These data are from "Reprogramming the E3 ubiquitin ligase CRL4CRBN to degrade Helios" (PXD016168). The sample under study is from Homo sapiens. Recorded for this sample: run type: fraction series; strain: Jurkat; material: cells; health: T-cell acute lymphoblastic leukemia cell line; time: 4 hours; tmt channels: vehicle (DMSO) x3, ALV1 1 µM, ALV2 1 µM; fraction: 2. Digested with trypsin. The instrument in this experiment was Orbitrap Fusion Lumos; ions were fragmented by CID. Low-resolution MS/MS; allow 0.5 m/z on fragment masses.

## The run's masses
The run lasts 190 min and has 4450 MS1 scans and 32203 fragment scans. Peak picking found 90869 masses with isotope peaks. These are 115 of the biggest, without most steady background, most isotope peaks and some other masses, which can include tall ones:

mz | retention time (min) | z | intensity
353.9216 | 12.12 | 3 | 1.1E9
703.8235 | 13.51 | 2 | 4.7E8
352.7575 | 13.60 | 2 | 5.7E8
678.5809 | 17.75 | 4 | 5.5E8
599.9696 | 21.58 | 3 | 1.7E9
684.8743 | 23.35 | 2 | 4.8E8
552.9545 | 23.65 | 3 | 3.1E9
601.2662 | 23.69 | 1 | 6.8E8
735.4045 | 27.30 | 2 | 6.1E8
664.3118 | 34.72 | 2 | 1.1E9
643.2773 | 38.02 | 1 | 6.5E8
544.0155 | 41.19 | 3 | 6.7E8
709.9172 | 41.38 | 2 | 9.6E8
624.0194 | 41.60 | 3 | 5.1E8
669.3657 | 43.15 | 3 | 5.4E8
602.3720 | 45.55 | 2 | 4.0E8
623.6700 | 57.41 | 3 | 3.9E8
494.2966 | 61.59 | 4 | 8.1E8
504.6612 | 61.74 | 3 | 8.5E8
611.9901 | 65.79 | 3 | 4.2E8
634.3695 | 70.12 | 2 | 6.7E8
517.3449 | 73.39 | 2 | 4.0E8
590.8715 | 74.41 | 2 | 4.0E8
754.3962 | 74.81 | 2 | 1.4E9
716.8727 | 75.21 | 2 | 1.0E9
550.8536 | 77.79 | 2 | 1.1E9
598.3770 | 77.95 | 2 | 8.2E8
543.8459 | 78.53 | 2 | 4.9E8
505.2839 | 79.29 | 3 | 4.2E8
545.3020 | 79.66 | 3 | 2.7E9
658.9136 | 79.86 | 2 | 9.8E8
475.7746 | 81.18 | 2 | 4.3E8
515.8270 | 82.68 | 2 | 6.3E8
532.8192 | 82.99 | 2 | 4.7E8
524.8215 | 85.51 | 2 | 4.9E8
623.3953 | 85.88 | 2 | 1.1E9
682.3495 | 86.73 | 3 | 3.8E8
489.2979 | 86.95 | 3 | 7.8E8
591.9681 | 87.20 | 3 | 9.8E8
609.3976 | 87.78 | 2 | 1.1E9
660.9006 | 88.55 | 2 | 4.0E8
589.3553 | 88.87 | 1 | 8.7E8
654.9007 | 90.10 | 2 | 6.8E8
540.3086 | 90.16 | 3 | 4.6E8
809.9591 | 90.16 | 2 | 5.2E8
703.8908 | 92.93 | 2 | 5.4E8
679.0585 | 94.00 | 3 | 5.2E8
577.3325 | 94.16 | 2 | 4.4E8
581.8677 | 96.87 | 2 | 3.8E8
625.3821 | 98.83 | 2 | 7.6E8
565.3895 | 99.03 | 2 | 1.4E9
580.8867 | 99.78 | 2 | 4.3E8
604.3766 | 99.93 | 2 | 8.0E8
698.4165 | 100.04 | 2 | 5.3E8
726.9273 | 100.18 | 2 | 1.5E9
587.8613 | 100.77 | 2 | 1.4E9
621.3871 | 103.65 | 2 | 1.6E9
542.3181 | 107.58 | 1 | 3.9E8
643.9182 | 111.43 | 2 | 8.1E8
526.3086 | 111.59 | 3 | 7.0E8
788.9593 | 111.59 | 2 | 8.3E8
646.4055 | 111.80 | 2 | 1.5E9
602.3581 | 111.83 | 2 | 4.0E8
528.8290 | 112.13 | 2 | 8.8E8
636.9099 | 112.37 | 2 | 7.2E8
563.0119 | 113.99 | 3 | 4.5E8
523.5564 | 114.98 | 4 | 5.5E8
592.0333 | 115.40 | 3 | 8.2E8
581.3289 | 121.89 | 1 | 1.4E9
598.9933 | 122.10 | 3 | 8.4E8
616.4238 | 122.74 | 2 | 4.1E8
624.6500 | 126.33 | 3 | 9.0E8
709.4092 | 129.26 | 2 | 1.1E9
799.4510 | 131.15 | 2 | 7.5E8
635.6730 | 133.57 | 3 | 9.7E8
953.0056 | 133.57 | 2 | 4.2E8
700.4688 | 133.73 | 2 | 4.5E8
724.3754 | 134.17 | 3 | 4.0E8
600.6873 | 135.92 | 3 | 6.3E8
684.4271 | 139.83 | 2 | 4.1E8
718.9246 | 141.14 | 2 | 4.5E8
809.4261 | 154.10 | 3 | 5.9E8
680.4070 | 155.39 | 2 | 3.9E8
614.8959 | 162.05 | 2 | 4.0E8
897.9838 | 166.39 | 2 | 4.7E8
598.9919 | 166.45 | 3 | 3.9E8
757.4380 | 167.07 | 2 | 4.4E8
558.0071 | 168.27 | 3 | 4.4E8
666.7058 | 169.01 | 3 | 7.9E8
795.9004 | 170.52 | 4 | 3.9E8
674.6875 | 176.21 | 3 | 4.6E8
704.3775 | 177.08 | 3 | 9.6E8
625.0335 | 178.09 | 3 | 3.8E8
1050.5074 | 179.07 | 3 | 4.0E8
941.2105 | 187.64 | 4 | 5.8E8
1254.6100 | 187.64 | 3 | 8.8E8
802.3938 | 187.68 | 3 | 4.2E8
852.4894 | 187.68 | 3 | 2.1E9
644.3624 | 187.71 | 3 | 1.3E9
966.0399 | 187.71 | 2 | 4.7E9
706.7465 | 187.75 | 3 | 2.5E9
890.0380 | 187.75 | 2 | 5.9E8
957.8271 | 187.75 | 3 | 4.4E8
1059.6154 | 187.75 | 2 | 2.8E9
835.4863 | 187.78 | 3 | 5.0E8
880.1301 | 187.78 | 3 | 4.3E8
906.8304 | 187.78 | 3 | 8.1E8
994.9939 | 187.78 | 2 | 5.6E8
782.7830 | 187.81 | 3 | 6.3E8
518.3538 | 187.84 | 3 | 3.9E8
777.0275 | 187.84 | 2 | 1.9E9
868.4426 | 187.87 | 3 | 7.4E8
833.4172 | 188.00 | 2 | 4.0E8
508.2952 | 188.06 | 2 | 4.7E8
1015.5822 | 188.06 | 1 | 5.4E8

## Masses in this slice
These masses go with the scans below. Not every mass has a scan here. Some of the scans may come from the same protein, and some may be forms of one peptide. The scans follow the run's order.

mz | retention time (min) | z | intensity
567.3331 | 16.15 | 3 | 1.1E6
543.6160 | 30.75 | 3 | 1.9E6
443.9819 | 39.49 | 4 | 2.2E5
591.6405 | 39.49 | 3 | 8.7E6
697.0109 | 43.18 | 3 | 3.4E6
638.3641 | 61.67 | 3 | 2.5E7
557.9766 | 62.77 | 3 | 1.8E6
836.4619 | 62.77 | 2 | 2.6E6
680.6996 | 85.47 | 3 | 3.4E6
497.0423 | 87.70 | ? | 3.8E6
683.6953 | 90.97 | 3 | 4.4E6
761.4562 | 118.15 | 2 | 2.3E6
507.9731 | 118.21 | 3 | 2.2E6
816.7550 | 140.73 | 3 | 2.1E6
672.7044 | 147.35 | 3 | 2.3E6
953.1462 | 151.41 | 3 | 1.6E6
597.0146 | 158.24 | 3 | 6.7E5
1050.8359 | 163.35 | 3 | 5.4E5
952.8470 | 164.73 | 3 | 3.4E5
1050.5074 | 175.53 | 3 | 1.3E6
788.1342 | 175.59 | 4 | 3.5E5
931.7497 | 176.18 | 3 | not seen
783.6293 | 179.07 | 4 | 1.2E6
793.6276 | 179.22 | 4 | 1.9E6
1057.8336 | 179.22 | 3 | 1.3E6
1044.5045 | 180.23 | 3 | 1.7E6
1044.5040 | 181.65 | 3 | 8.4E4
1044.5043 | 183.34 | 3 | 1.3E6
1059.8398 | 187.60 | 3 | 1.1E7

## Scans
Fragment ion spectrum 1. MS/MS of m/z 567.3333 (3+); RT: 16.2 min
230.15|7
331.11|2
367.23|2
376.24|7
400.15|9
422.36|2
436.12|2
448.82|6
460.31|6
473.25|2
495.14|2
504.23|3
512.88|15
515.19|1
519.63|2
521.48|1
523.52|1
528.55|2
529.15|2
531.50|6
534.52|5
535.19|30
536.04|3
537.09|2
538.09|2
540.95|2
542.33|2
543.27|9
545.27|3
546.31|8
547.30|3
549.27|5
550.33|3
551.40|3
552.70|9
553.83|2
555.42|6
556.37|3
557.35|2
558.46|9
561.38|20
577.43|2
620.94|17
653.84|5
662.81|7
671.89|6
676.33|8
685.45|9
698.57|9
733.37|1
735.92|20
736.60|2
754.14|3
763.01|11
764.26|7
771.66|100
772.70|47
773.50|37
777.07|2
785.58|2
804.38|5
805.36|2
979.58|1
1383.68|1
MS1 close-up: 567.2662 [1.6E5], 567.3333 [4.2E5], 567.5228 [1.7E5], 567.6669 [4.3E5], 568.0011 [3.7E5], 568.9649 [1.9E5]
Rank 1: (+229.16)-TESEQYK(+229.16)K(+229.16) - 99%
Protein: Arf-GAP with GTPase, ANK repeat and PH domain-containing protein 2 (AGAP2, Q99490)
Fragment assignments: 561.38 prec-H2O+++; 620.94 y6++; 512.88 y4++; 685.45 y7++; 676.33 b4; 376.24 y1; 662.81 b7++; 448.82 y3++; 460.31 b2; 804.38 b5; 653.84 b7-H2O++; 805.36 b5 isotope

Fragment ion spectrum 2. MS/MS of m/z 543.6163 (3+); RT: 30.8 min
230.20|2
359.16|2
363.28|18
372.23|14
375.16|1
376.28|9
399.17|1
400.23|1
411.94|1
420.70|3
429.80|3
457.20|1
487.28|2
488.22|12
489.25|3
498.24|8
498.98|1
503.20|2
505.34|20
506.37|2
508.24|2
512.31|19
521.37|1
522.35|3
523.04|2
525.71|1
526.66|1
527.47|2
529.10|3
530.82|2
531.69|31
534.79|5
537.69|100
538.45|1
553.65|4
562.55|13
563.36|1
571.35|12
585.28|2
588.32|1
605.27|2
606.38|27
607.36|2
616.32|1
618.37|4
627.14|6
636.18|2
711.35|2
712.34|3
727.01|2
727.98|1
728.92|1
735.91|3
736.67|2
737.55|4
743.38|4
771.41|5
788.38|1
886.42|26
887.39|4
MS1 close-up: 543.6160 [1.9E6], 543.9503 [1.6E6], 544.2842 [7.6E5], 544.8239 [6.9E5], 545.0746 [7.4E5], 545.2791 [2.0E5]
Rank 1: (+229.16)-EEPWDHTEK(+229.16) - 99%
Protein: BRCA1-A complex subunit RAP80 (UIMC1, Q96RL1)
Fragment assignments: 537.69 prec-H2O+++; 606.38 y3; 886.42 b5; 505.34 y2; 512.31 b6++; 363.28 y4-H2O++; 372.23 y4++; 562.55 y7-H2O++ or b7++; 488.22 b2; 571.35 y7++; 376.28 y1; 771.41 b4; 887.39 b5 isotope; 743.38 y4; 618.37 b8-H2O++; 420.70 y5-H2O++; 489.25 b2 isotope; 429.80 y5++; 607.36 y3 isotope; 523.04 y6++; 506.37 y2 isotope

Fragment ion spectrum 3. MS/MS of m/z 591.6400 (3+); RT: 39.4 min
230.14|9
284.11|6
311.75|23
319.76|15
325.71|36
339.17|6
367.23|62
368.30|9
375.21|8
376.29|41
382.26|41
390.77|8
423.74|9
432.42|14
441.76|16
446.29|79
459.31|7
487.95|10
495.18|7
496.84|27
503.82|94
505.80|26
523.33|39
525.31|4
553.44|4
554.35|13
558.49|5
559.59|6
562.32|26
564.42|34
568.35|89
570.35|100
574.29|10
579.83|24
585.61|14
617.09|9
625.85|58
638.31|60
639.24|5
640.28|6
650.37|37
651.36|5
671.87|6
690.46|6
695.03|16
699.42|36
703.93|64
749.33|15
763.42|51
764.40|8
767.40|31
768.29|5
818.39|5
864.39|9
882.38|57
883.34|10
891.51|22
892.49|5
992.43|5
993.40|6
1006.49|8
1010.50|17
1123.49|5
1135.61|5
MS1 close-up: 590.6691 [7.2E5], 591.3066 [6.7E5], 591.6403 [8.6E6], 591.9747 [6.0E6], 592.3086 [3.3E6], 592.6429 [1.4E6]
Rank 1: (+229.16)-HPWLQDEDM(+15.99)K(+229.16) - 99%
Protein: Serine/threonine-protein kinase Chk2 (CHEK2, O96017)
Fragment assignments: 503.82 b6++; 568.35 b7++; 446.29 b5++ or b2-H2O; 703.93 y9++; 367.23 b1; 638.31 y3; 625.85 b8++; 882.38 y5; 763.42 b4; 382.26 b4++; 376.29 y1; 523.33 y2; 650.37 b3; 325.71 b3++; 699.42 b9++; 767.40 y4; 496.84 y6-H2O++; 505.80 y6++; 562.32 y7++; 891.51 b5; 1010.50 y6; 695.03 y9-H2O++; 441.76 y5++; 749.33 y4-H2O; 319.76 y3++; 585.61 prec-H2O+++; 883.34 y5 isotope; 368.30 b1 isotope; 864.39 y5-H2O; 1006.49 b6; 764.40 b4 isotope; 339.17 a1; 690.46 b9-H2O++; 651.36 b3 isotope; 768.29 y4 isotope; 1135.61 b7; 1123.49 y7; 639.24 y3 isotope; 892.49 b5 isotope; 992.43 y6-H2O; 553.44 y7-H2O++

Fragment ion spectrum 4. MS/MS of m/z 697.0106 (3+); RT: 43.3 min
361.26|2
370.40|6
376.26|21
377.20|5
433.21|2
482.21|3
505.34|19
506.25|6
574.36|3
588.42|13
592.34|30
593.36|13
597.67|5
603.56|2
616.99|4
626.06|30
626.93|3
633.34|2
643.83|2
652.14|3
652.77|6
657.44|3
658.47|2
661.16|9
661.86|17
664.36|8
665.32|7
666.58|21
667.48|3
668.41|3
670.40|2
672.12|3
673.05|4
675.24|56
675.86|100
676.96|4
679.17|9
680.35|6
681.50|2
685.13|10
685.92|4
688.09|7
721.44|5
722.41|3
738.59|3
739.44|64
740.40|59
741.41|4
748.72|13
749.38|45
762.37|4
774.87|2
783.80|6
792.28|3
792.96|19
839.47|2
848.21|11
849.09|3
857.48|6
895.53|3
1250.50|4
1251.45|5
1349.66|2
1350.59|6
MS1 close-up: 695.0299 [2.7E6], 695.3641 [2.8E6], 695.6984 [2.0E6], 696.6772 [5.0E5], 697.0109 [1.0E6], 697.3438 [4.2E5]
Rank 1: (+229.16)-QTESSSDGGDGVFSEK(+229.16) picked at isotope +1 - 99%
Protein: Chromodomain-helicase-DNA-binding protein 6 (CHD6, Q8TD26)
Fragment assignments: 739.44 y4; 675.24 b12++ or b4; 626.06 b11++; 592.34 y3; 666.58 b12-H2O++; 376.26 y1; 505.34 y2; 748.72 b13++; 588.42 b3 or b10-H2O++; 593.36 y3 isotope; 506.25 y2 isotope; 377.20 y1 isotope; 721.44 y4-H2O; 762.37 b5; 1250.50 b11; 657.44 b4-H2O; 574.36 y3-H2O; 895.53 y6; 1349.66 b12

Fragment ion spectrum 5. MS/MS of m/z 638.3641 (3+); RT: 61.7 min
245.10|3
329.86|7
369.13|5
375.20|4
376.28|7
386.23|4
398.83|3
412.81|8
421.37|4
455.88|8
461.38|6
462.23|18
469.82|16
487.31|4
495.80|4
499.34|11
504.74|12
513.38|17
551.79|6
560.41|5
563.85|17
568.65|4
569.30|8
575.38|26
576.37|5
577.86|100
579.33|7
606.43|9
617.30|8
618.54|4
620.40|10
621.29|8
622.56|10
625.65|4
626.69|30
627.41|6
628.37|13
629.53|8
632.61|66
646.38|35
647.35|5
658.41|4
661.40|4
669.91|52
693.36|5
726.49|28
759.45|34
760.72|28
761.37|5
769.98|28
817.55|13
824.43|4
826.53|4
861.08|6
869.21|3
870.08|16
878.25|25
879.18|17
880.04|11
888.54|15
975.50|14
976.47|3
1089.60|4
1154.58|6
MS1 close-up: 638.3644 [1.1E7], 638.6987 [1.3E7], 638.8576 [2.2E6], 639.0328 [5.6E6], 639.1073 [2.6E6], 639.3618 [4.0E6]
Rank 1: (+229.16)-RPLNNNSEIALSLSR - 99%
Protein: Serine/threonine-protein kinase Chk2 (CHEK2, O96017)
Fragment assignments: 577.86 b8++; 632.61 prec-H2O+++; 669.91 b10++; 646.38 y6; 759.45 y7; 726.49 b11++; 769.98 b12++; 575.38 y5; 462.23 y4; 513.38 b7++; 469.82 b6++; 870.08 b14++; 888.54 y8; 975.50 y9; 817.55 b13-H2O++; 628.37 y6-H2O; 504.74 b7-NH3++ or b7-H2O++; 412.81 b5++; 579.33 b3-NH3; 1154.58 b8; 576.37 y5 isotope; 647.35 y6 isotope; 1089.60 y10; 826.53 b13++; 824.43 b5; 386.23 b1; 375.20 y3; 976.47 y9 isotope; 245.10 y2-NH3

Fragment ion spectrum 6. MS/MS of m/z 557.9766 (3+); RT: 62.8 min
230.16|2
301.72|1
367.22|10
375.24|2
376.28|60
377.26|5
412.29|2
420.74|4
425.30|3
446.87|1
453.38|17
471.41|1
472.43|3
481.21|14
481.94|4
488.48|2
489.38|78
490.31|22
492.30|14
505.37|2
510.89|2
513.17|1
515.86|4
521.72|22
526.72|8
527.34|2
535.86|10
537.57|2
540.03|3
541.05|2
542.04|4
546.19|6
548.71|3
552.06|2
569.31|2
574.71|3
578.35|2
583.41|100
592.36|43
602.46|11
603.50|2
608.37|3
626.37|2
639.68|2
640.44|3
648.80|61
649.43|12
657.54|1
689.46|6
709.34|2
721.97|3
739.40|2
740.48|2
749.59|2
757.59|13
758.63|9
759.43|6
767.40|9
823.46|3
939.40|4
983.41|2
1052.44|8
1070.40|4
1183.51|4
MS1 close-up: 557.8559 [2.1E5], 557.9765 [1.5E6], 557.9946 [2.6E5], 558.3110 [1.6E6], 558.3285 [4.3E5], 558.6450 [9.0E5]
Rank 1: (+229.16)-NTYTNC(+57.02)SLIK(+229.16) - 99%
Protein: Cyclin-dependent kinase 8 (CDK8, P49336)
Fragment assignments: 583.41 b8-H2O++; 489.38 y2; 648.80 b9++; 376.28 y1; 592.36 b8++; 490.31 y2 isotope; 492.30 b6++; 602.46 y3; 535.86 b7++; 526.72 b7-H2O++; 1052.44 b7-H2O; 689.46 y4; 377.26 y1 isotope; 1183.51 b8; 1070.40 b7; 608.37 b3; 823.46 b5; 472.43 y2-NH3; 425.30 y5++; 603.50 y3 isotope; 983.41 b6

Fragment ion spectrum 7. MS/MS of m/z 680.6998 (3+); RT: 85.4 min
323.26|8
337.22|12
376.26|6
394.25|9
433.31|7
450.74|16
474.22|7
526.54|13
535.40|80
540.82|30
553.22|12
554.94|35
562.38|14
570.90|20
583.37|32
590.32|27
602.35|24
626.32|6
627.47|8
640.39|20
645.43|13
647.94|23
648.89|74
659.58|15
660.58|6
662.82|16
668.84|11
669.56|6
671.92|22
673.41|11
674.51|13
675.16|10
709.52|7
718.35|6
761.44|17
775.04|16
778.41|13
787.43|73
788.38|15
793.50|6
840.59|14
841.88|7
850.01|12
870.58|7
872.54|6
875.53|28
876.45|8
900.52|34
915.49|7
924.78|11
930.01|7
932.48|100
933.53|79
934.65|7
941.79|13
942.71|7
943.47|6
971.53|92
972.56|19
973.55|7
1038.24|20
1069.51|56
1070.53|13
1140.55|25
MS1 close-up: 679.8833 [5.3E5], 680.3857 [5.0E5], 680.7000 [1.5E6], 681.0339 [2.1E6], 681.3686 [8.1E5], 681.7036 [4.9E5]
Rank 1: (+229.16)-AGPFANIAHGNSSIIADR - 99%
Protein: C-1-tetrahydrofolate synthase, cytoplasmic (MTHFD1, P11586)
Fragment assignments: 932.48 y9; 971.53 b8; 535.40 y10++; 787.43 b6; 1069.51 y10; 554.94 b9++; 900.52 b7; 583.37 b10++; 875.53 y8; 1140.55 y11; 602.35 b4; 570.90 y11++; 640.39 b11++; 972.56 b8 isotope; 761.44 y7; 775.04 b14-H2O++; 788.38 b6 isotope; 840.59 b15++; 674.51 y6; 1070.53 y10 isotope; 645.43 a5; 673.41 b5; 627.47 y12++; 876.45 y8 isotope; 474.22 y4; 841.88 y16++; 915.49 y9-NH3; 870.58 y17++; 793.50 y15++; 872.54 a7; 718.35 b13-H2O++

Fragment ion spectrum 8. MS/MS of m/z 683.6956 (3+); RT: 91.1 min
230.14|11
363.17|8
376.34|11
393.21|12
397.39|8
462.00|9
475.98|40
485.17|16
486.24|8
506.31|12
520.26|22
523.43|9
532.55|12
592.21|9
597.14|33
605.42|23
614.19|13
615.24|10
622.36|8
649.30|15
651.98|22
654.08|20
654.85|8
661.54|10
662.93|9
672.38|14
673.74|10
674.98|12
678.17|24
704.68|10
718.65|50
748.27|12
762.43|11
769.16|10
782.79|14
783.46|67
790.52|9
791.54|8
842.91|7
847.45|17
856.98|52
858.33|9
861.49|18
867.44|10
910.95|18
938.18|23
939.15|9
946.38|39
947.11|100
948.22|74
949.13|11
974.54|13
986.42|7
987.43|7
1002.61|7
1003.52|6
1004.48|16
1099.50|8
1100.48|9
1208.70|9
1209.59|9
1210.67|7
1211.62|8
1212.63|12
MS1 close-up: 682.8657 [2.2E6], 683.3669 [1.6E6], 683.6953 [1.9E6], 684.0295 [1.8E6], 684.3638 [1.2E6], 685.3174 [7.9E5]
Rank 1: (+229.16)-SK(+229.16)FELENEEFYR - 99%
Protein: Carbohydrate sulfotransferase 12 (CHST12, Q9NRB3)
Fragment assignments: 718.65 b8++; 475.98 b4++; 597.14 b6++; 938.18 b11++; 654.08 b7++; 847.45 b10-H2O++; 485.17 y3; 782.79 b9++; 614.19 y4; 532.55 b5++; 867.44 y11++; 1099.50 y8; 986.42 y7

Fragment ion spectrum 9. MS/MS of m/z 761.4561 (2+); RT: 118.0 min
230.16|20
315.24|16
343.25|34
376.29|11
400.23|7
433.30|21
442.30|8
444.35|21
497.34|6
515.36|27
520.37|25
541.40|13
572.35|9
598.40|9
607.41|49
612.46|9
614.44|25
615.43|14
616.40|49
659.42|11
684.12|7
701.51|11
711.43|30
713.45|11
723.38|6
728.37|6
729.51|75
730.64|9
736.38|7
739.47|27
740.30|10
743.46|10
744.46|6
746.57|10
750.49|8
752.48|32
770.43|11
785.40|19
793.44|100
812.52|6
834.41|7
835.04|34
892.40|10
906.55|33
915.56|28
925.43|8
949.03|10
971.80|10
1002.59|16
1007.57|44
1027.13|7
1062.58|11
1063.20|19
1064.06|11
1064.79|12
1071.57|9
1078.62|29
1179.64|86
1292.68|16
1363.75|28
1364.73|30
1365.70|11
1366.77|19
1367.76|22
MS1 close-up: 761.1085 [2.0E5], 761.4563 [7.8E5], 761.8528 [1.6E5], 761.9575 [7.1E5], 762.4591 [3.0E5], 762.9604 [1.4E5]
Rank 1: (+229.16)-ITATIWSSGK(+229.16) - 99%
Protein: TATA box-binding protein-like 1 (TBPL1, P62380)
Fragment assignments: 793.44 y5; 1179.64 y9; 729.51 b5; 607.41 y4; 616.40 b4; 1007.57 y7; 343.25 b1; 906.55 y6; 752.48 prec-H2O++; 711.43 b5-H2O; 1078.62 y8; 915.56 b6; 515.36 b3; 520.37 y3; 444.35 b2; 433.30 y2; 315.24 a1; 1002.59 b7; 376.29 y1; 701.51 a5; 598.40 b4-H2O; 730.64 b5 isotope; 1071.57 b8-H2O; 497.34 b3-H2O

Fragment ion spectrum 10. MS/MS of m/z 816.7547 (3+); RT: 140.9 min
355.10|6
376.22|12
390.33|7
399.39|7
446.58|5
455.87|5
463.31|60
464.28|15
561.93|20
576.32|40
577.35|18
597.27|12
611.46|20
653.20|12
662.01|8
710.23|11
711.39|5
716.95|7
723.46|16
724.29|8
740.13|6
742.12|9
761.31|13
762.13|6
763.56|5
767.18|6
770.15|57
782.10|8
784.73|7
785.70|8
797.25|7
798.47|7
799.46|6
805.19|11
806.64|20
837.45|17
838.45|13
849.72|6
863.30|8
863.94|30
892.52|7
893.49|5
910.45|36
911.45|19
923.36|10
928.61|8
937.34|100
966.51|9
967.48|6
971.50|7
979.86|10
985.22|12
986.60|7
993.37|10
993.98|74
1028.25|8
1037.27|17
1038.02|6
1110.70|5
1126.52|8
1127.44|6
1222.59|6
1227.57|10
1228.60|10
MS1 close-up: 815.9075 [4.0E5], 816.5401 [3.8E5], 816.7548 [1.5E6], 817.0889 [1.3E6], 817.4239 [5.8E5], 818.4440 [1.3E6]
Rank 1: (+229.16)-DDHLSLPDVTC(+57.02)ENFISK(+229.16) - 99%
Protein: Chromodomain-helicase-DNA-binding protein 6 (CHD6, Q8TD26)
Fragment assignments: 937.34 b14++; 993.98 b15++; 463.31 y2; 770.15 y11++; 576.32 y3; 910.45 b6; 806.64 b12++; 561.93 b8++; 611.46 b9++; 911.45 b6 isotope; 577.35 y3 isotope; 837.45 y5; 1037.27 b16++; 723.46 y4; 464.28 y2 isotope; 376.22 y1; 597.27 b3; 710.23 b4; 1227.57 y8; 742.12 b11++; 966.51 y6; 662.01 b10++; 1126.52 y7; 724.29 y4 isotope; 863.30 b13++; 399.39 b5++; 892.52 b6-H2O; 1127.44 y7 isotope; 967.48 y6 isotope; 711.39 b4 isotope; 455.87 b6++

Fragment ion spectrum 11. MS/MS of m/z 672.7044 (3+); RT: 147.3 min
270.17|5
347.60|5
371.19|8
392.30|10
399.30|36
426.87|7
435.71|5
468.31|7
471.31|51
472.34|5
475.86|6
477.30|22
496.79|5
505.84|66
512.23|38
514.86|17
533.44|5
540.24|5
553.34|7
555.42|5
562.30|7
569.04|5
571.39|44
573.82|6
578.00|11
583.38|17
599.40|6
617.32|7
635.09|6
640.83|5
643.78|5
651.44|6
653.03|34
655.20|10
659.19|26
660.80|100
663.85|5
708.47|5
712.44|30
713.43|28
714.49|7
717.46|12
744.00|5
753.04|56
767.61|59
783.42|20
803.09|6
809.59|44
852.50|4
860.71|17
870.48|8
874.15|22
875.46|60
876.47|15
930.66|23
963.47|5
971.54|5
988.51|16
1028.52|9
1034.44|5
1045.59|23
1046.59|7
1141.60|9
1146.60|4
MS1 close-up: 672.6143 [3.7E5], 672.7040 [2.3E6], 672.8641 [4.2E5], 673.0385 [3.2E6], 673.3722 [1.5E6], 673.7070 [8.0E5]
Rank 1: (+229.16)-AAVPSGASTGIYEALE(-18.01)LR - 35%
Protein: Alpha-enolase (ENO1, P06733) (or a close relative), if the peptide is right
Fragment assignments: 505.84 b10-H2O++; 875.46 y7; 753.04 b14++; 471.31 b3; 571.39 b11++; 809.59 b15++; 512.23 y4; 399.30 y3; 653.03 y12++ or b12++; 712.44 y6 or b6; 1045.59 y9; 477.30 b9-H2O++; 783.42 b7; 583.38 y5; 988.51 y8; 876.47 y7 isotope; 717.46 b13++; 392.30 b7++; 1028.52 b10; 1141.60 b11; 870.48 b8; 562.30 b11-H2O++; 617.32 y11++; 1046.59 y9 isotope; 573.82 y10++; 744.00 b14-H2O++; 270.17 y2-H2O; 472.34 b3 isotope; 708.47 b13-H2O++; 1146.60 y10; 852.50 b8-H2O

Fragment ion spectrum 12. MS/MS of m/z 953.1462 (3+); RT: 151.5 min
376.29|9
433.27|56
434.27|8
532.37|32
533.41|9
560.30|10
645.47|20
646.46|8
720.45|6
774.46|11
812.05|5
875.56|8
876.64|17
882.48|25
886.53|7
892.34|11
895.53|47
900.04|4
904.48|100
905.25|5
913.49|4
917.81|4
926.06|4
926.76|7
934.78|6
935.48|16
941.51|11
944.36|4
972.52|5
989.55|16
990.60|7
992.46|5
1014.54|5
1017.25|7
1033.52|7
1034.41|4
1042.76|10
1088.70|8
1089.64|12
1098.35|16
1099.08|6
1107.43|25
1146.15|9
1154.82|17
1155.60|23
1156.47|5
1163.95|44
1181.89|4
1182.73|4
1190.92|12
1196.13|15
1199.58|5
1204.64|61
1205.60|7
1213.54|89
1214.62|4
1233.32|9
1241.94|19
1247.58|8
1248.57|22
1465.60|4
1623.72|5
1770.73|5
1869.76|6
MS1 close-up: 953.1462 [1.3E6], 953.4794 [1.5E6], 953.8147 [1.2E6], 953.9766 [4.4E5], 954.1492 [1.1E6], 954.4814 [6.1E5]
Rank 1: NSYIAYIEDHSGNGTFVNTELVGK(+229.16) - 99%
Protein: Serine/threonine-protein kinase Chk2 (CHEK2, O96017)
Fragment assignments: 1213.54 b22++; 433.27 y2; 1163.95 b21++; 532.37 y3; 1107.43 b20++; 645.47 y4; 1241.94 b23++; 876.64 b16-H2O++; 1098.35 b20-H2O++ or b20-NH3++; 989.55 y7; 1190.92 y20++; 774.46 y5; 1042.76 b19++; 1146.15 y19-H2O++; 376.29 y1; 533.41 y3 isotope; 1247.58 y21++; 1088.70 y8; 646.46 y4 isotope; 875.56 y6; 434.27 y2 isotope; 990.60 y7 isotope; 1017.25 y17++; 1033.52 b19-H2O++; 934.78 b17++; 812.05 b15++; 972.52 y7-NH3; 926.06 b17-H2O++

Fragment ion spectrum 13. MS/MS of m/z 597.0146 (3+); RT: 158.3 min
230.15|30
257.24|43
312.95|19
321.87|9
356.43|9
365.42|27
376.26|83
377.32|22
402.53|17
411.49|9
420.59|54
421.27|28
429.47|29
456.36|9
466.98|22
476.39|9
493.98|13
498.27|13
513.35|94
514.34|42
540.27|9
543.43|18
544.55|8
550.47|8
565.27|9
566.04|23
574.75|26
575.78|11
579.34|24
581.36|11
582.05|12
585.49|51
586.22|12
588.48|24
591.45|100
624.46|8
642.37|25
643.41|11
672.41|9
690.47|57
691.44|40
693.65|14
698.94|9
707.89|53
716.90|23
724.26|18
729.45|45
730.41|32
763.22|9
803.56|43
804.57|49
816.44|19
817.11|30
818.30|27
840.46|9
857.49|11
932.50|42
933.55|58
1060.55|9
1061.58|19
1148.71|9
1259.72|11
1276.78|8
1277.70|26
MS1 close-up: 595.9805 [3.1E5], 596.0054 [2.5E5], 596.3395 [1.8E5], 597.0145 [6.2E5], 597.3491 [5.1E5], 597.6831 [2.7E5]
Rank 1: (+229.16)-LLSFLEQSEHK(+229.16) - 99%
Protein: BRCA1-A complex subunit RAP80 (UIMC1, Q96RL1)
Fragment assignments: 513.35 y2; 376.26 y1; 690.47 b4; 729.45 y4; 803.56 b5; 257.24 y2++; 932.50 b6; 514.34 y2 isotope; 429.47 y5++; 365.42 y4++; 642.37 y3; 377.32 y1 isotope; 466.98 b6++; 543.43 b3; 402.53 b5++; 493.98 y6++; 643.41 y3 isotope; 1259.72 b9-NH3; 857.49 y5; 1060.55 b7; 321.87 y3++; 672.41 b4-H2O; 456.36 b2; 840.46 y5-NH3; 550.47 y7++; 1276.78 b9; 544.55 b3 isotope

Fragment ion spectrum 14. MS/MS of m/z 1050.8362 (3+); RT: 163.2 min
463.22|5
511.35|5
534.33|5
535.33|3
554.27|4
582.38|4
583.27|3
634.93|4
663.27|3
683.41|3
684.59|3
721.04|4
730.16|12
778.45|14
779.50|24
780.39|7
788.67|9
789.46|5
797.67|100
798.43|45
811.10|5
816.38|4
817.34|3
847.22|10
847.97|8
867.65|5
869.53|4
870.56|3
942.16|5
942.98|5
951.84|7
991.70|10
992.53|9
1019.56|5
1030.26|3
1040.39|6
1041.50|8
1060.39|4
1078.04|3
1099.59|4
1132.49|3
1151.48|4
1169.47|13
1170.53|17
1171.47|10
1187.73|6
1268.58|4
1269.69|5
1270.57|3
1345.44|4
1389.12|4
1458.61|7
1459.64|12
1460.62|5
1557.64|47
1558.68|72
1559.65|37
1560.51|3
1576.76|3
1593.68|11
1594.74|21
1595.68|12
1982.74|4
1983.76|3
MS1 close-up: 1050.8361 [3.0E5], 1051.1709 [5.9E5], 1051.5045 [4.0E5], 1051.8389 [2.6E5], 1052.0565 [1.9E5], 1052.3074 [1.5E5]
Rank 1: (+229.16)-APLATGEDDDDEVPDLVEN(+0.98)FDEASK(+229.16) - 95%
Protein: Transcription factor BTF3 (BTF3, P20290)
Fragment assignments: 797.67 y12++; 1557.64 b13; 779.50 b13++; 778.45 y5; 1169.47 y8; 730.16 b12++; 1593.68 y12; 991.70 b17++; 847.22 y13++; 788.67 y12-H2O++ or y12-NH3++; 1458.61 b12; 1040.39 y7; 534.33 y3; 463.22 y2; 511.35 b3; 582.38 b4; 1268.58 y9; 634.93 y9++; 1151.48 y8-H2O; 869.53 b7; 1099.59 b9; 1576.76 y12-NH3; 1132.49 y18-H2O++; 683.41 b5; 663.27 y4

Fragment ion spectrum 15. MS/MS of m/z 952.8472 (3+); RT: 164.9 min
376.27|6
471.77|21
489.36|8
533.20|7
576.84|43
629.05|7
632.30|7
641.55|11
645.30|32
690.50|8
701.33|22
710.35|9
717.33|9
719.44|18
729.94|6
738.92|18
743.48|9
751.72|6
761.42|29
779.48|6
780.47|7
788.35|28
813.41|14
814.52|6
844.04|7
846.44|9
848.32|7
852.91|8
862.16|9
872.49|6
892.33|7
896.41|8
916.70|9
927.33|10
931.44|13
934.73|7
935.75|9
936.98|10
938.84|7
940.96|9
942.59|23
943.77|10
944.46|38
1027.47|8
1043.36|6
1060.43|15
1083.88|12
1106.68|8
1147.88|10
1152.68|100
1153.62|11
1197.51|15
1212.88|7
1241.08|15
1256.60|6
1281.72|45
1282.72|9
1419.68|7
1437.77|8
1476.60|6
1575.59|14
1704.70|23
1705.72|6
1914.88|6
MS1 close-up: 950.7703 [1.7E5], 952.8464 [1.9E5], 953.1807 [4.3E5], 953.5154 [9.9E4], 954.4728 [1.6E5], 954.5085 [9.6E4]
Rank 1: (+229.16)-GSAAEPAMPNTYGVEPLPQEVLK(+229.16) - 99%
Protein: DNA replication licensing factor MCM2 (MCM2, P49736)
Fragment assignments: 1152.68 y8; 1281.72 y9; 576.84 y8++; 944.46 b8; 645.30 b5; 788.35 b14++; 942.59 y6; 1704.70 b15; 701.33 b12-H2O++; 471.77 y6++; 738.92 b13++; 719.44 y11++; 1241.08 b22++; 1197.51 y20-H2O++; 1575.59 b14; 813.41 b7; 1153.62 y8 isotope; 641.55 y9++; 943.77 y6 isotope; 717.33 y4; 1282.72 y9 isotope; 710.35 b12++ or y11-H2O++; 1106.68 y18++; 1437.77 y11; 852.91 b15++; 489.36 y2; 629.05 b11++; 892.33 b16-H2O++; 844.04 b15-H2O++; 1419.68 b12; 1476.60 b13; 1914.88 b17; 376.27 y1; 779.48 b14-H2O++; 1705.72 b15 isotope; 814.52 b7 isotope; 729.94 b13-H2O++; 1256.60 b11

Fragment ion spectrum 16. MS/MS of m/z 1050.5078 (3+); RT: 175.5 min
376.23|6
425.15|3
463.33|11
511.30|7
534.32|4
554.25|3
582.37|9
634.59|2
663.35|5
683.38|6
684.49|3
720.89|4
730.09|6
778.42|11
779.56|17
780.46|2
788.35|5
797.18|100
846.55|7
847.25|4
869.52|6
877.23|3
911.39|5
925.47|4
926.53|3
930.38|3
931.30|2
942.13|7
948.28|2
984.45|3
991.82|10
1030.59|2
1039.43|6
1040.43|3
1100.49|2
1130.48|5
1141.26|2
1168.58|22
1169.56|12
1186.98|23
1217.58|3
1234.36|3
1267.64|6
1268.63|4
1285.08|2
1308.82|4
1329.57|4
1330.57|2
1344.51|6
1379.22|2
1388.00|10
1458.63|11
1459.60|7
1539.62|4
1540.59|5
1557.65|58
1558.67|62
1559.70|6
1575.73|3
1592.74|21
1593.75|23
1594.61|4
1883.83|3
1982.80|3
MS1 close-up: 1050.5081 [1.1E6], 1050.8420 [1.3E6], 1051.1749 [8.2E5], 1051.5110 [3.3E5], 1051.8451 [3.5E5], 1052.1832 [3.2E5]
Relative to scan 14, the neutral mass is about 0.99 Da lighter. Shared peaks include scan 14's b13, b13++, b17++, y2, y3, y4, y5 and y12++.
Rank 1: (+229.16)-APLATGEDDDDEVPDLVENFDEASK(+229.16) - 99%
Protein: Transcription factor BTF3 (BTF3, P20290)
Fragment assignments: 797.18 y12++; 1558.67 b13 isotope; 1557.65 b13; 1593.75 y12 isotope; 1186.98 b20++; 1168.58 y8; 1592.74 y12; 779.56 b13++; 1169.56 y8 isotope; 778.42 y5; 1458.63 b12; 463.33 y2; 1388.00 b24++; 991.82 b17++; 582.37 b4; 511.30 b3; 846.55 y13++; 942.13 b16++; 1459.60 b12 isotope; 1267.64 y9; 376.23 y1; 1039.43 y7; 869.52 b7; 683.38 b5; 663.35 y4; 1540.59 b13-H2O isotope; 1329.57 b11; 1539.62 b13-H2O; 925.47 y6; 1308.82 b22++; 534.32 y3; 1268.63 y9 isotope; 720.89 b12-H2O++; 1040.43 y7 isotope; 984.45 b8; 1575.73 y12-NH3; 684.49 b5 isotope; 1141.26 y18++; 1330.57 b11 isotope

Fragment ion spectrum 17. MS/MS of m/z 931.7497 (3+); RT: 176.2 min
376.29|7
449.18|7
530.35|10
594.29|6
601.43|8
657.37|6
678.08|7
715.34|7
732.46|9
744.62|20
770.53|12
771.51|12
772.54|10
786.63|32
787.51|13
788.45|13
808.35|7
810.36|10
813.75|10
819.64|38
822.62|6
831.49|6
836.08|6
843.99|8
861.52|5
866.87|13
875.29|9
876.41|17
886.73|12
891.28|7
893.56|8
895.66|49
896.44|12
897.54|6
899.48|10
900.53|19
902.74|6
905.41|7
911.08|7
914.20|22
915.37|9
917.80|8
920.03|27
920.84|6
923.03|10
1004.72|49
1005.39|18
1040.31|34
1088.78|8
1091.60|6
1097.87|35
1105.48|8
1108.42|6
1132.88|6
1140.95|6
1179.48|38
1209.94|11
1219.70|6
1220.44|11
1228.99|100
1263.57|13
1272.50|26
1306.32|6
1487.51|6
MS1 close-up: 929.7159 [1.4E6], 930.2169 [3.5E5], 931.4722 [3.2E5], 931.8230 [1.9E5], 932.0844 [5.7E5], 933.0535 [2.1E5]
Rank 1: (+229.16)-ATC(+57.02)HVVSDSWDSSQAFADYVSTM - 99%
Protein: Leucine-rich repeat-containing protein 41 (LRRC41, Q15345)
Fragment assignments: 1228.99 b20++; 1004.72 b16++; 895.66 b14++; 1179.48 b19++; 1097.87 b18++; 1040.31 b17++; 786.63 y7; 1272.50 b21++; 744.62 b11++; 787.51 y7 isotope; 449.18 b6++; 715.34 y6; 831.49 b13++; 1487.51 b11

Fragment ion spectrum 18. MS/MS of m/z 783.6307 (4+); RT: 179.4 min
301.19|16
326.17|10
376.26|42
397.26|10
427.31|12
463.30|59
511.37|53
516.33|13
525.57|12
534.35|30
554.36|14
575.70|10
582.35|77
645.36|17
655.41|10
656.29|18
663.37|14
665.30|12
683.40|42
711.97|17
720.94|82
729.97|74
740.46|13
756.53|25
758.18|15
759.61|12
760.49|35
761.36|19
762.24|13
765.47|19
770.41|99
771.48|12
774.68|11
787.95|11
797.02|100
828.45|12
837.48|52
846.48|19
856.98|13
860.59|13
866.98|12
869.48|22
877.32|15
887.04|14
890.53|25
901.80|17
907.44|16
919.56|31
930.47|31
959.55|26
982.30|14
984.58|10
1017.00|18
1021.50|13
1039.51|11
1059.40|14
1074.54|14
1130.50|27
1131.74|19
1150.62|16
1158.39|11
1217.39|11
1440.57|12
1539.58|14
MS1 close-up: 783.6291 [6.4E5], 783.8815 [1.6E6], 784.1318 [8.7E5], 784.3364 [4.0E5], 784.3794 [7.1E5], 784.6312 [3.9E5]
Rank 1: (+229.16)-APLATGEDDDD(-18.01)EVPDLVENFDEASK(+229.16) - 35%; or (+229.16)-APLATGEDDD(-18.01)DEVPDLVENFDEASK(+229.16) - 25%; or (+229.16)-APLATGEDD(-18.01)DDEVPDLVENFDEASK(+229.16) - 15%; or (+229.16)-APLATGEDDDDE(-18.01)VPDLVENFDEASK(+229.16) - 5%
Protein: Transcription factor BTF3 (BTF3, P20290)
Fragment assignments, assuming the first: 797.02 y12++; 770.41 b13++; 720.94 b12++; 582.35 b4; 463.30 y2; 511.37 b3; 837.48 y13-H2O++; 376.26 y1; 683.40 b5; 534.35 y3; 959.55 y15++; 869.48 b7; 846.48 y13++; 1017.00 y16++; 645.36 y4-H2O; 711.97 b12-H2O++; 301.19 b1; 907.44 y6-H2O; 1150.62 y8-H2O; 554.36 a4; 663.37 y4; 1539.58 b13; 1074.54 y17++; 516.33 y3-H2O; 1021.50 y7-H2O; 740.46 b6; 1440.57 b12; 787.95 y12-H2O++; 1039.51 y7; 655.41 a5; 984.58 b8

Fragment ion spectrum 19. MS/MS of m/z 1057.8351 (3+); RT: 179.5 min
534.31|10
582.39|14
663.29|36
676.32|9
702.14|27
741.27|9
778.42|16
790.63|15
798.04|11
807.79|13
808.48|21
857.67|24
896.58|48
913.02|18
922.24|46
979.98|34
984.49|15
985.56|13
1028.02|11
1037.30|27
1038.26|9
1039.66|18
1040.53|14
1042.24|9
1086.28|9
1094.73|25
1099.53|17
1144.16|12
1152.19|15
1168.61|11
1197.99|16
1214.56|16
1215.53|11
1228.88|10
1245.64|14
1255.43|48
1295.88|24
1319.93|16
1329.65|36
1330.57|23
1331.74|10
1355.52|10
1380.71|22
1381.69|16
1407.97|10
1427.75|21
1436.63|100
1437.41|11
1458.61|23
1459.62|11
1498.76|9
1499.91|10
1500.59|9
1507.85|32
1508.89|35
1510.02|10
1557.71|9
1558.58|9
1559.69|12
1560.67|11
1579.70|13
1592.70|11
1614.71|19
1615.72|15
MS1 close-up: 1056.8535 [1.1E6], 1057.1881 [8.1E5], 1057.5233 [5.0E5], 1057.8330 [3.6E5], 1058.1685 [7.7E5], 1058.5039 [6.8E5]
Relative to scan 16, this peptide measures about 21.98 Da heavier. Recurring here: that scan's b11, b12, b13, y3, y4, y5, y7 and y8. Moved by the same mass, divided by the ion's charge: that scan's b20++ to 1197.99, y12 to 1614.71, y12++ to 807.79, y13++ to 857.67, y18++ to 1152.19.
Rank 1: (+229.16)-APLATGEDDDDEVPDLVENFDEASK(+229.16) with a sodium ion in place of a proton (+21.982 Da) (unlocalised) - 90%
Protein: Transcription factor BTF3 (BTF3, P20290)
Fragment assignments: 1436.63 y24++; 1255.43 b21++; 896.58 b15++; 922.24 y14++; 663.29 y4; 1329.65 b11; 1037.30 y16++; 1094.73 y17++; 857.67 y13++; 1295.88 y21++; 1330.57 b11 isotope; 1458.61 b12; 1380.71 y10; 1614.71 y12; 1039.66 y7; 1099.53 b9; 778.42 y5; 1197.99 b20++; 1214.56 b10; 1381.69 y10 isotope; 984.49 b8; 1615.72 y12 isotope; 1152.19 y18++; 582.39 b4; 1040.53 y7 isotope; 807.79 y12++; 1215.53 b10 isotope; 1168.61 y8; 1459.62 b12 isotope; 534.31 y3; 1557.71 b13; 1558.58 b13 isotope

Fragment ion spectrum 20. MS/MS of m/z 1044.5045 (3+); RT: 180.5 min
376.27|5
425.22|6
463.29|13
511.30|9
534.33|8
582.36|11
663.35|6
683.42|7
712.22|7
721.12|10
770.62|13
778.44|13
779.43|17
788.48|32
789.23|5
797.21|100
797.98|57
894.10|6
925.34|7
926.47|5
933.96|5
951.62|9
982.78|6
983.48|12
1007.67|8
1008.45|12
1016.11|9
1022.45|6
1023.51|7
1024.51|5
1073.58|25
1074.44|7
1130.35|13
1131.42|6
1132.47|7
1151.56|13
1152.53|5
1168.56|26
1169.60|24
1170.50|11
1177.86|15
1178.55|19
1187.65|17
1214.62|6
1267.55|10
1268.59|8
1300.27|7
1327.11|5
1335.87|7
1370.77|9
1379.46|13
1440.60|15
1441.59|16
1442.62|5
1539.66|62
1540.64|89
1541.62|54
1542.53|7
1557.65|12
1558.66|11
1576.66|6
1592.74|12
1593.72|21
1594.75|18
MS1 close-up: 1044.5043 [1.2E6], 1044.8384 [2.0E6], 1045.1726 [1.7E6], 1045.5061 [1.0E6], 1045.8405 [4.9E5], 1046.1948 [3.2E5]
Rank 1: (+229.16)-APLATGEDDDD(-18.01)EVPDLVENFDEASK(+229.16) - 40%; or (+229.16)-APLATGEDDDDE(-18.01)VPDLVENFDEASK(+229.16) - 20%; or (+229.16)-APLATGEDDD(-18.01)DEVPDLVENFDEASK(+229.16) - 10%; or (+229.16)-APLATGEDD(-18.01)DDEVPDLVENFDEASK(+229.16) - 10%
Protein: Transcription factor BTF3 (BTF3, P20290), if the peptide is right
Fragment assignments, assuming the first: 797.21 y12++; 1539.66 b13; 1168.56 y8; 1169.60 y8 isotope; 1187.65 y19-H2O++; 1441.59 b12 isotope; 1177.86 b20++; 1440.60 b12; 770.62 b13++; 463.29 y2; 1151.56 y8-NH3; 778.44 y5; 1008.45 y16-NH3++ or y16-H2O++; 1592.74 y12; 582.36 b4; 721.12 b12++; 1267.55 y9; 511.30 b3; 1268.59 y9 isotope; 534.33 y3; 1132.47 y18++; 683.42 b5; 925.34 y6; 1214.62 b10; 1022.45 y7-NH3; 663.35 y4; 1152.53 y8-NH3 isotope; 376.27 y1

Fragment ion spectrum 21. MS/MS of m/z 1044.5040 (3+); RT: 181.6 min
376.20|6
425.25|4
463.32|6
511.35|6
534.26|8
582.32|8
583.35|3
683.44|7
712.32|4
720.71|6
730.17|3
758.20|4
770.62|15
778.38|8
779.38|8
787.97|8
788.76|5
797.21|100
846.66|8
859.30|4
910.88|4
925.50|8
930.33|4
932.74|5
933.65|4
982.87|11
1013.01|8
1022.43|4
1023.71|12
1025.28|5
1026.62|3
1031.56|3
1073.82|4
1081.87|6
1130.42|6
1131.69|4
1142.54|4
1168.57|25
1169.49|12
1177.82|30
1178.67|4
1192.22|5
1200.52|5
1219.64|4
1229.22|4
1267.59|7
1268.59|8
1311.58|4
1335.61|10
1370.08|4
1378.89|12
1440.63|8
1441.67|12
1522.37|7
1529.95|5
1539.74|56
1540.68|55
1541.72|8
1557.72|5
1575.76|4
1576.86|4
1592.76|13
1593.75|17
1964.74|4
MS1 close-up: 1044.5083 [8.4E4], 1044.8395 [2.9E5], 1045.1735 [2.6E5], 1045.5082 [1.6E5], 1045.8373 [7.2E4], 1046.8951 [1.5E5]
Rank 1: (+229.16)-APLATGED(-18.01)DDDEVPDLVENFDEASK(+229.16) - 25%; or (+229.16)-APLATGEDD(-18.01)DDEVPDLVENFDEASK(+229.16) - 25%; or (+229.16)-APLATGEDDD(-18.01)DEVPDLVENFDEASK(+229.16) - 10%; or (+229.16)-APLATGEDDDD(-18.01)EVPDLVENFDEASK(+229.16) - 10%
Protein: Transcription factor BTF3 (BTF3, P20290), if the peptide is right
Fragment assignments, assuming the first: 797.21 y12++; 1539.74 b13; 1540.68 b13 isotope; 1177.82 b20++; 1168.57 y8; 770.62 b13++; 1592.76 y12; 1378.89 b24++; 1169.49 y8 isotope; 982.87 b17++; 787.97 y12-H2O++; 846.66 y13++; 925.50 y6; 778.38 y5; 582.32 b4; 1440.63 b12; 534.26 y3; 683.44 b5; 1267.59 y9; 511.35 b3; 720.71 b12++; 463.32 y2; 376.20 y1; 1311.58 b11; 1576.86 y12-NH3 isotope; 1575.76 y12-NH3; 910.88 y14++; 1022.43 y7-NH3; 583.35 b4 isotope

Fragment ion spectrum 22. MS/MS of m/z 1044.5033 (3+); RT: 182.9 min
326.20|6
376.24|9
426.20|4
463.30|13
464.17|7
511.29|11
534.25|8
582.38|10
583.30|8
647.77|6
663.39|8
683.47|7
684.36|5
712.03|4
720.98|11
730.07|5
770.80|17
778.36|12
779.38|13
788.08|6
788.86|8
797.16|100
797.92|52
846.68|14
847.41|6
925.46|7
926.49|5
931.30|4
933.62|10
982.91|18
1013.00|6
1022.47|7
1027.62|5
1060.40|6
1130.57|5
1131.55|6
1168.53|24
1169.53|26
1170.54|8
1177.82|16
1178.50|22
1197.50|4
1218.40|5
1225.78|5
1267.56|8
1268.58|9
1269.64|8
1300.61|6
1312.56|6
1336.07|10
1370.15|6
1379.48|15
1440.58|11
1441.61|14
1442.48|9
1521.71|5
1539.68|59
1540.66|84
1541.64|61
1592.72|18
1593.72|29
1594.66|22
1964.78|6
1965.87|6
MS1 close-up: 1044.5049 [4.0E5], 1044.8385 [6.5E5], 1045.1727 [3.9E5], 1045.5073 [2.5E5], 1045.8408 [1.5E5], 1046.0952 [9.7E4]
Rank 1: (+229.16)-APLATGEDDDD(-18.01)EVPDLVENFDEASK(+229.16) - 15%; or (+229.16)-APLATGED(-18.01)DDDEVPDLVENFDEASK(+229.16) - 15%; or (+229.16)-APLATGEDD(-18.01)DDEVPDLVENFDEASK(+229.16) - 15%; or (+229.16)-APLATGEDDD(-18.01)DEVPDLVENFDEASK(+229.16) - 15%
Protein: Transcription factor BTF3 (BTF3, P20290), if the peptide is right
Fragment assignments, assuming the first: 797.16 y12++; 1539.68 b13; 1168.53 y8; 1592.72 y12; 982.91 b17++; 770.80 b13++; 1177.82 b20++; 846.68 y13++; 463.30 y2; 778.36 y5; 720.98 b12++; 1440.58 b12; 511.29 b3; 582.38 b4; 376.24 y1; 663.39 y4; 1267.56 y9; 534.25 y3; 683.47 b5; 925.46 y6; 1022.47 y7-NH3; 788.08 y12-H2O++; 1521.71 b13-H2O; 926.49 y6 isotope

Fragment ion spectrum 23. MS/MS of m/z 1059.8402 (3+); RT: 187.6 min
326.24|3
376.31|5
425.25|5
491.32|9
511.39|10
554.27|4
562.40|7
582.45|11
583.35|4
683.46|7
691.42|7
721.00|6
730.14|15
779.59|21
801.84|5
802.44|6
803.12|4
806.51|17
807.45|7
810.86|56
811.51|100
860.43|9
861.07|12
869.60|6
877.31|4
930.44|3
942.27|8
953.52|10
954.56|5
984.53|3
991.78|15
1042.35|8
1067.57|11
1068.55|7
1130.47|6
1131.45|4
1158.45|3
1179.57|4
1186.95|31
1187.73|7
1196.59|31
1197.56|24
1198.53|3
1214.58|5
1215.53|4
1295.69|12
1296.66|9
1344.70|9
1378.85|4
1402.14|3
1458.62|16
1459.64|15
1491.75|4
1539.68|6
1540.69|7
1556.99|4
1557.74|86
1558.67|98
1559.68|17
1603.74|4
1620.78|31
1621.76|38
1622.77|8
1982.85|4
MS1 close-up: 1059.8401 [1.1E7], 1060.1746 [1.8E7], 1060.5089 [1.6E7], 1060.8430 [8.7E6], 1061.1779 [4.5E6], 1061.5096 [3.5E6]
Compared with scan 16, the neutral mass is about 28.00 Da heavier. Shared peaks include scan 16's b8, b12, b13, b13++, b16++, b17++, b20++ and y1. Shifted by that mass: scan 16's y2 to 491.32, y3 to 562.40, y4 to 691.42, y5 to 806.51, y6 to 953.52.
Rank 1: (+229.16)-APLATGEDDDDEVPDLVENFDEAS(+27.99)K(+229.16) - 90%
Protein: Transcription factor BTF3 (BTF3, P20290)
Fragment assignments: 1558.67 b13 isotope; 1557.74 b13; 810.86 y12++; 1621.76 y12 isotope; 1196.59 y8; 1620.78 y12; 1186.95 b20++; 1197.56 y8 isotope; 779.59 b13++; 806.51 y5; 1458.62 b12; 991.78 b17++; 730.14 b12++; 1459.64 b12 isotope; 1295.69 y9; 582.45 b4; 1067.57 y7; 953.52 y6; 511.39 b3; 860.43 y13++; 491.32 y2; 1296.66 y9 isotope; 942.27 b16++; 683.46 b5; 562.40 y3; 1068.55 y7 isotope; 691.42 y4; 807.45 y5 isotope; 721.00 b12-H2O++; 1539.68 b13-H2O; 869.60 b7; 954.56 y6 isotope; 1214.58 b10; 376.31 y1; 1603.74 y12-NH3; 583.35 b4 isotope; 1179.57 y8-NH3; 1215.53 b10 isotope; 984.53 b8

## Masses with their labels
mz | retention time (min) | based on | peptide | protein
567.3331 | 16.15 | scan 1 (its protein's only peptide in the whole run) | (+229.16)-TESEQYK(+229.16)K(+229.16) | AGAP2 (rests on one peptide)
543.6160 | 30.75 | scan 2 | (+229.16)-EEPWDHTEK(+229.16) | UIMC1
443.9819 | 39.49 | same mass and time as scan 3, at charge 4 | (+229.16)-HPWLQDEDM(+15.99)K(+229.16) | CHEK2
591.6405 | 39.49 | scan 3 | (+229.16)-HPWLQDEDM(+15.99)K(+229.16) | CHEK2
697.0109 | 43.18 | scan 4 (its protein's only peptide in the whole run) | (+229.16)-QTESSSDGGDGVFSEK(+229.16) picked at isotope +1 | CHD6 (rests on one peptide)
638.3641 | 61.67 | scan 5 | (+229.16)-RPLNNNSEIALSLSR | CHEK2
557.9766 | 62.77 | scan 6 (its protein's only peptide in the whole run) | (+229.16)-NTYTNC(+57.02)SLIK(+229.16) | CDK8 (rests on one peptide)
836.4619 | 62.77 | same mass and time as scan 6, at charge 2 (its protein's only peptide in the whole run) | (+229.16)-NTYTNC(+57.02)SLIK(+229.16) | CDK8 (rests on one peptide)
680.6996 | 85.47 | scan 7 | (+229.16)-AGPFANIAHGNSSIIADR | MTHFD1
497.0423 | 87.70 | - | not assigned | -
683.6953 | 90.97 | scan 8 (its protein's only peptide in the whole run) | (+229.16)-SK(+229.16)FELENEEFYR | CHST12 (rests on one peptide)
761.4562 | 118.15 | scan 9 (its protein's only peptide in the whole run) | (+229.16)-ITATIWSSGK(+229.16) | TBPL1 (rests on one peptide)
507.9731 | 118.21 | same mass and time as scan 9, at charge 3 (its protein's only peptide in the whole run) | (+229.16)-ITATIWSSGK(+229.16) | TBPL1 (rests on one peptide)
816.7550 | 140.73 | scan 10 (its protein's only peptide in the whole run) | (+229.16)-DDHLSLPDVTC(+57.02)ENFISK(+229.16) | CHD6 (rests on one peptide)
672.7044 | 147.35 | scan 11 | (+229.16)-AAVPSGASTGIYEALE(-18.01)LR (only a guess) | ENO1 (or a close relative), if the peptide is right
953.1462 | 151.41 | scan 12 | NSYIAYIEDHSGNGTFVNTELVGK(+229.16) | CHEK2
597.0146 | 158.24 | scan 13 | (+229.16)-LLSFLEQSEHK(+229.16) | UIMC1
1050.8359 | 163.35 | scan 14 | (+229.16)-APLATGEDDDDEVPDLVEN(+0.98)FDEASK(+229.16) | BTF3
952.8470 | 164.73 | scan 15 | (+229.16)-GSAAEPAMPNTYGVEPLPQEVLK(+229.16) | MCM2
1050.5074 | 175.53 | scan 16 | (+229.16)-APLATGEDDDDEVPDLVENFDEASK(+229.16) | BTF3
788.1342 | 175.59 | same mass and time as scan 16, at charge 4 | (+229.16)-APLATGEDDDDEVPDLVENFDEASK(+229.16) | BTF3
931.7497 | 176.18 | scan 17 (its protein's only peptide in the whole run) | (+229.16)-ATC(+57.02)HVVSDSWDSSQAFADYVSTM | LRRC41 (rests on one peptide)
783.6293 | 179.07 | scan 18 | (+229.16)-APLATGEDDDD(-18.01)EVPDLVENFDEASK(+229.16) (site uncertain) | BTF3
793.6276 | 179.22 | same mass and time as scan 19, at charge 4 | (+229.16)-APLATGEDDDDEVPDLVENFDEASK(+229.16) and a sodium ion in place of a proton (+21.982 Da), position not fixed by the fragments | BTF3
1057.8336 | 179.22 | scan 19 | (+229.16)-APLATGEDDDDEVPDLVENFDEASK(+229.16) with a sodium ion in place of a proton (+21.982 Da) (unlocalised) | BTF3
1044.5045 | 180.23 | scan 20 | (+229.16)-APLATGEDDDD(-18.01)EVPDLVENFDEASK(+229.16) (only a guess) | BTF3, if the peptide is right
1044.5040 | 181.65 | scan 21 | (+229.16)-APLATGED(-18.01)DDDEVPDLVENFDEASK(+229.16) (only a guess) | BTF3, if the peptide is right
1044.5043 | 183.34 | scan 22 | (+229.16)-APLATGEDDDD(-18.01)EVPDLVENFDEASK(+229.16) (only a guess) | BTF3, if the peptide is right
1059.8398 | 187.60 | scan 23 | (+229.16)-APLATGEDDDDEVPDLVENFDEAS(+27.99)K(+229.16) | BTF3

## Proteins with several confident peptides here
- Scans 2 and 13: 2 peptides of BRCA1-A complex subunit RAP80 (UIMC1, Q96RL1). These scans cover residues 180-188 and 625-635 of its 719 residues.
- Scans 3, 5 and 12: 3 peptides of Serine/threonine-protein kinase Chk2 (CHEK2, O96017). These scans cover residues 154-177, 181-195 and 483-492 of its 543 residues.
- Scans 4 and 10: 2 peptides of Chromodomain-helicase-DNA-binding protein 6 (CHD6, Q8TD26). These scans cover residues 1355-1370 and 1669-1685 of its 2715 residues.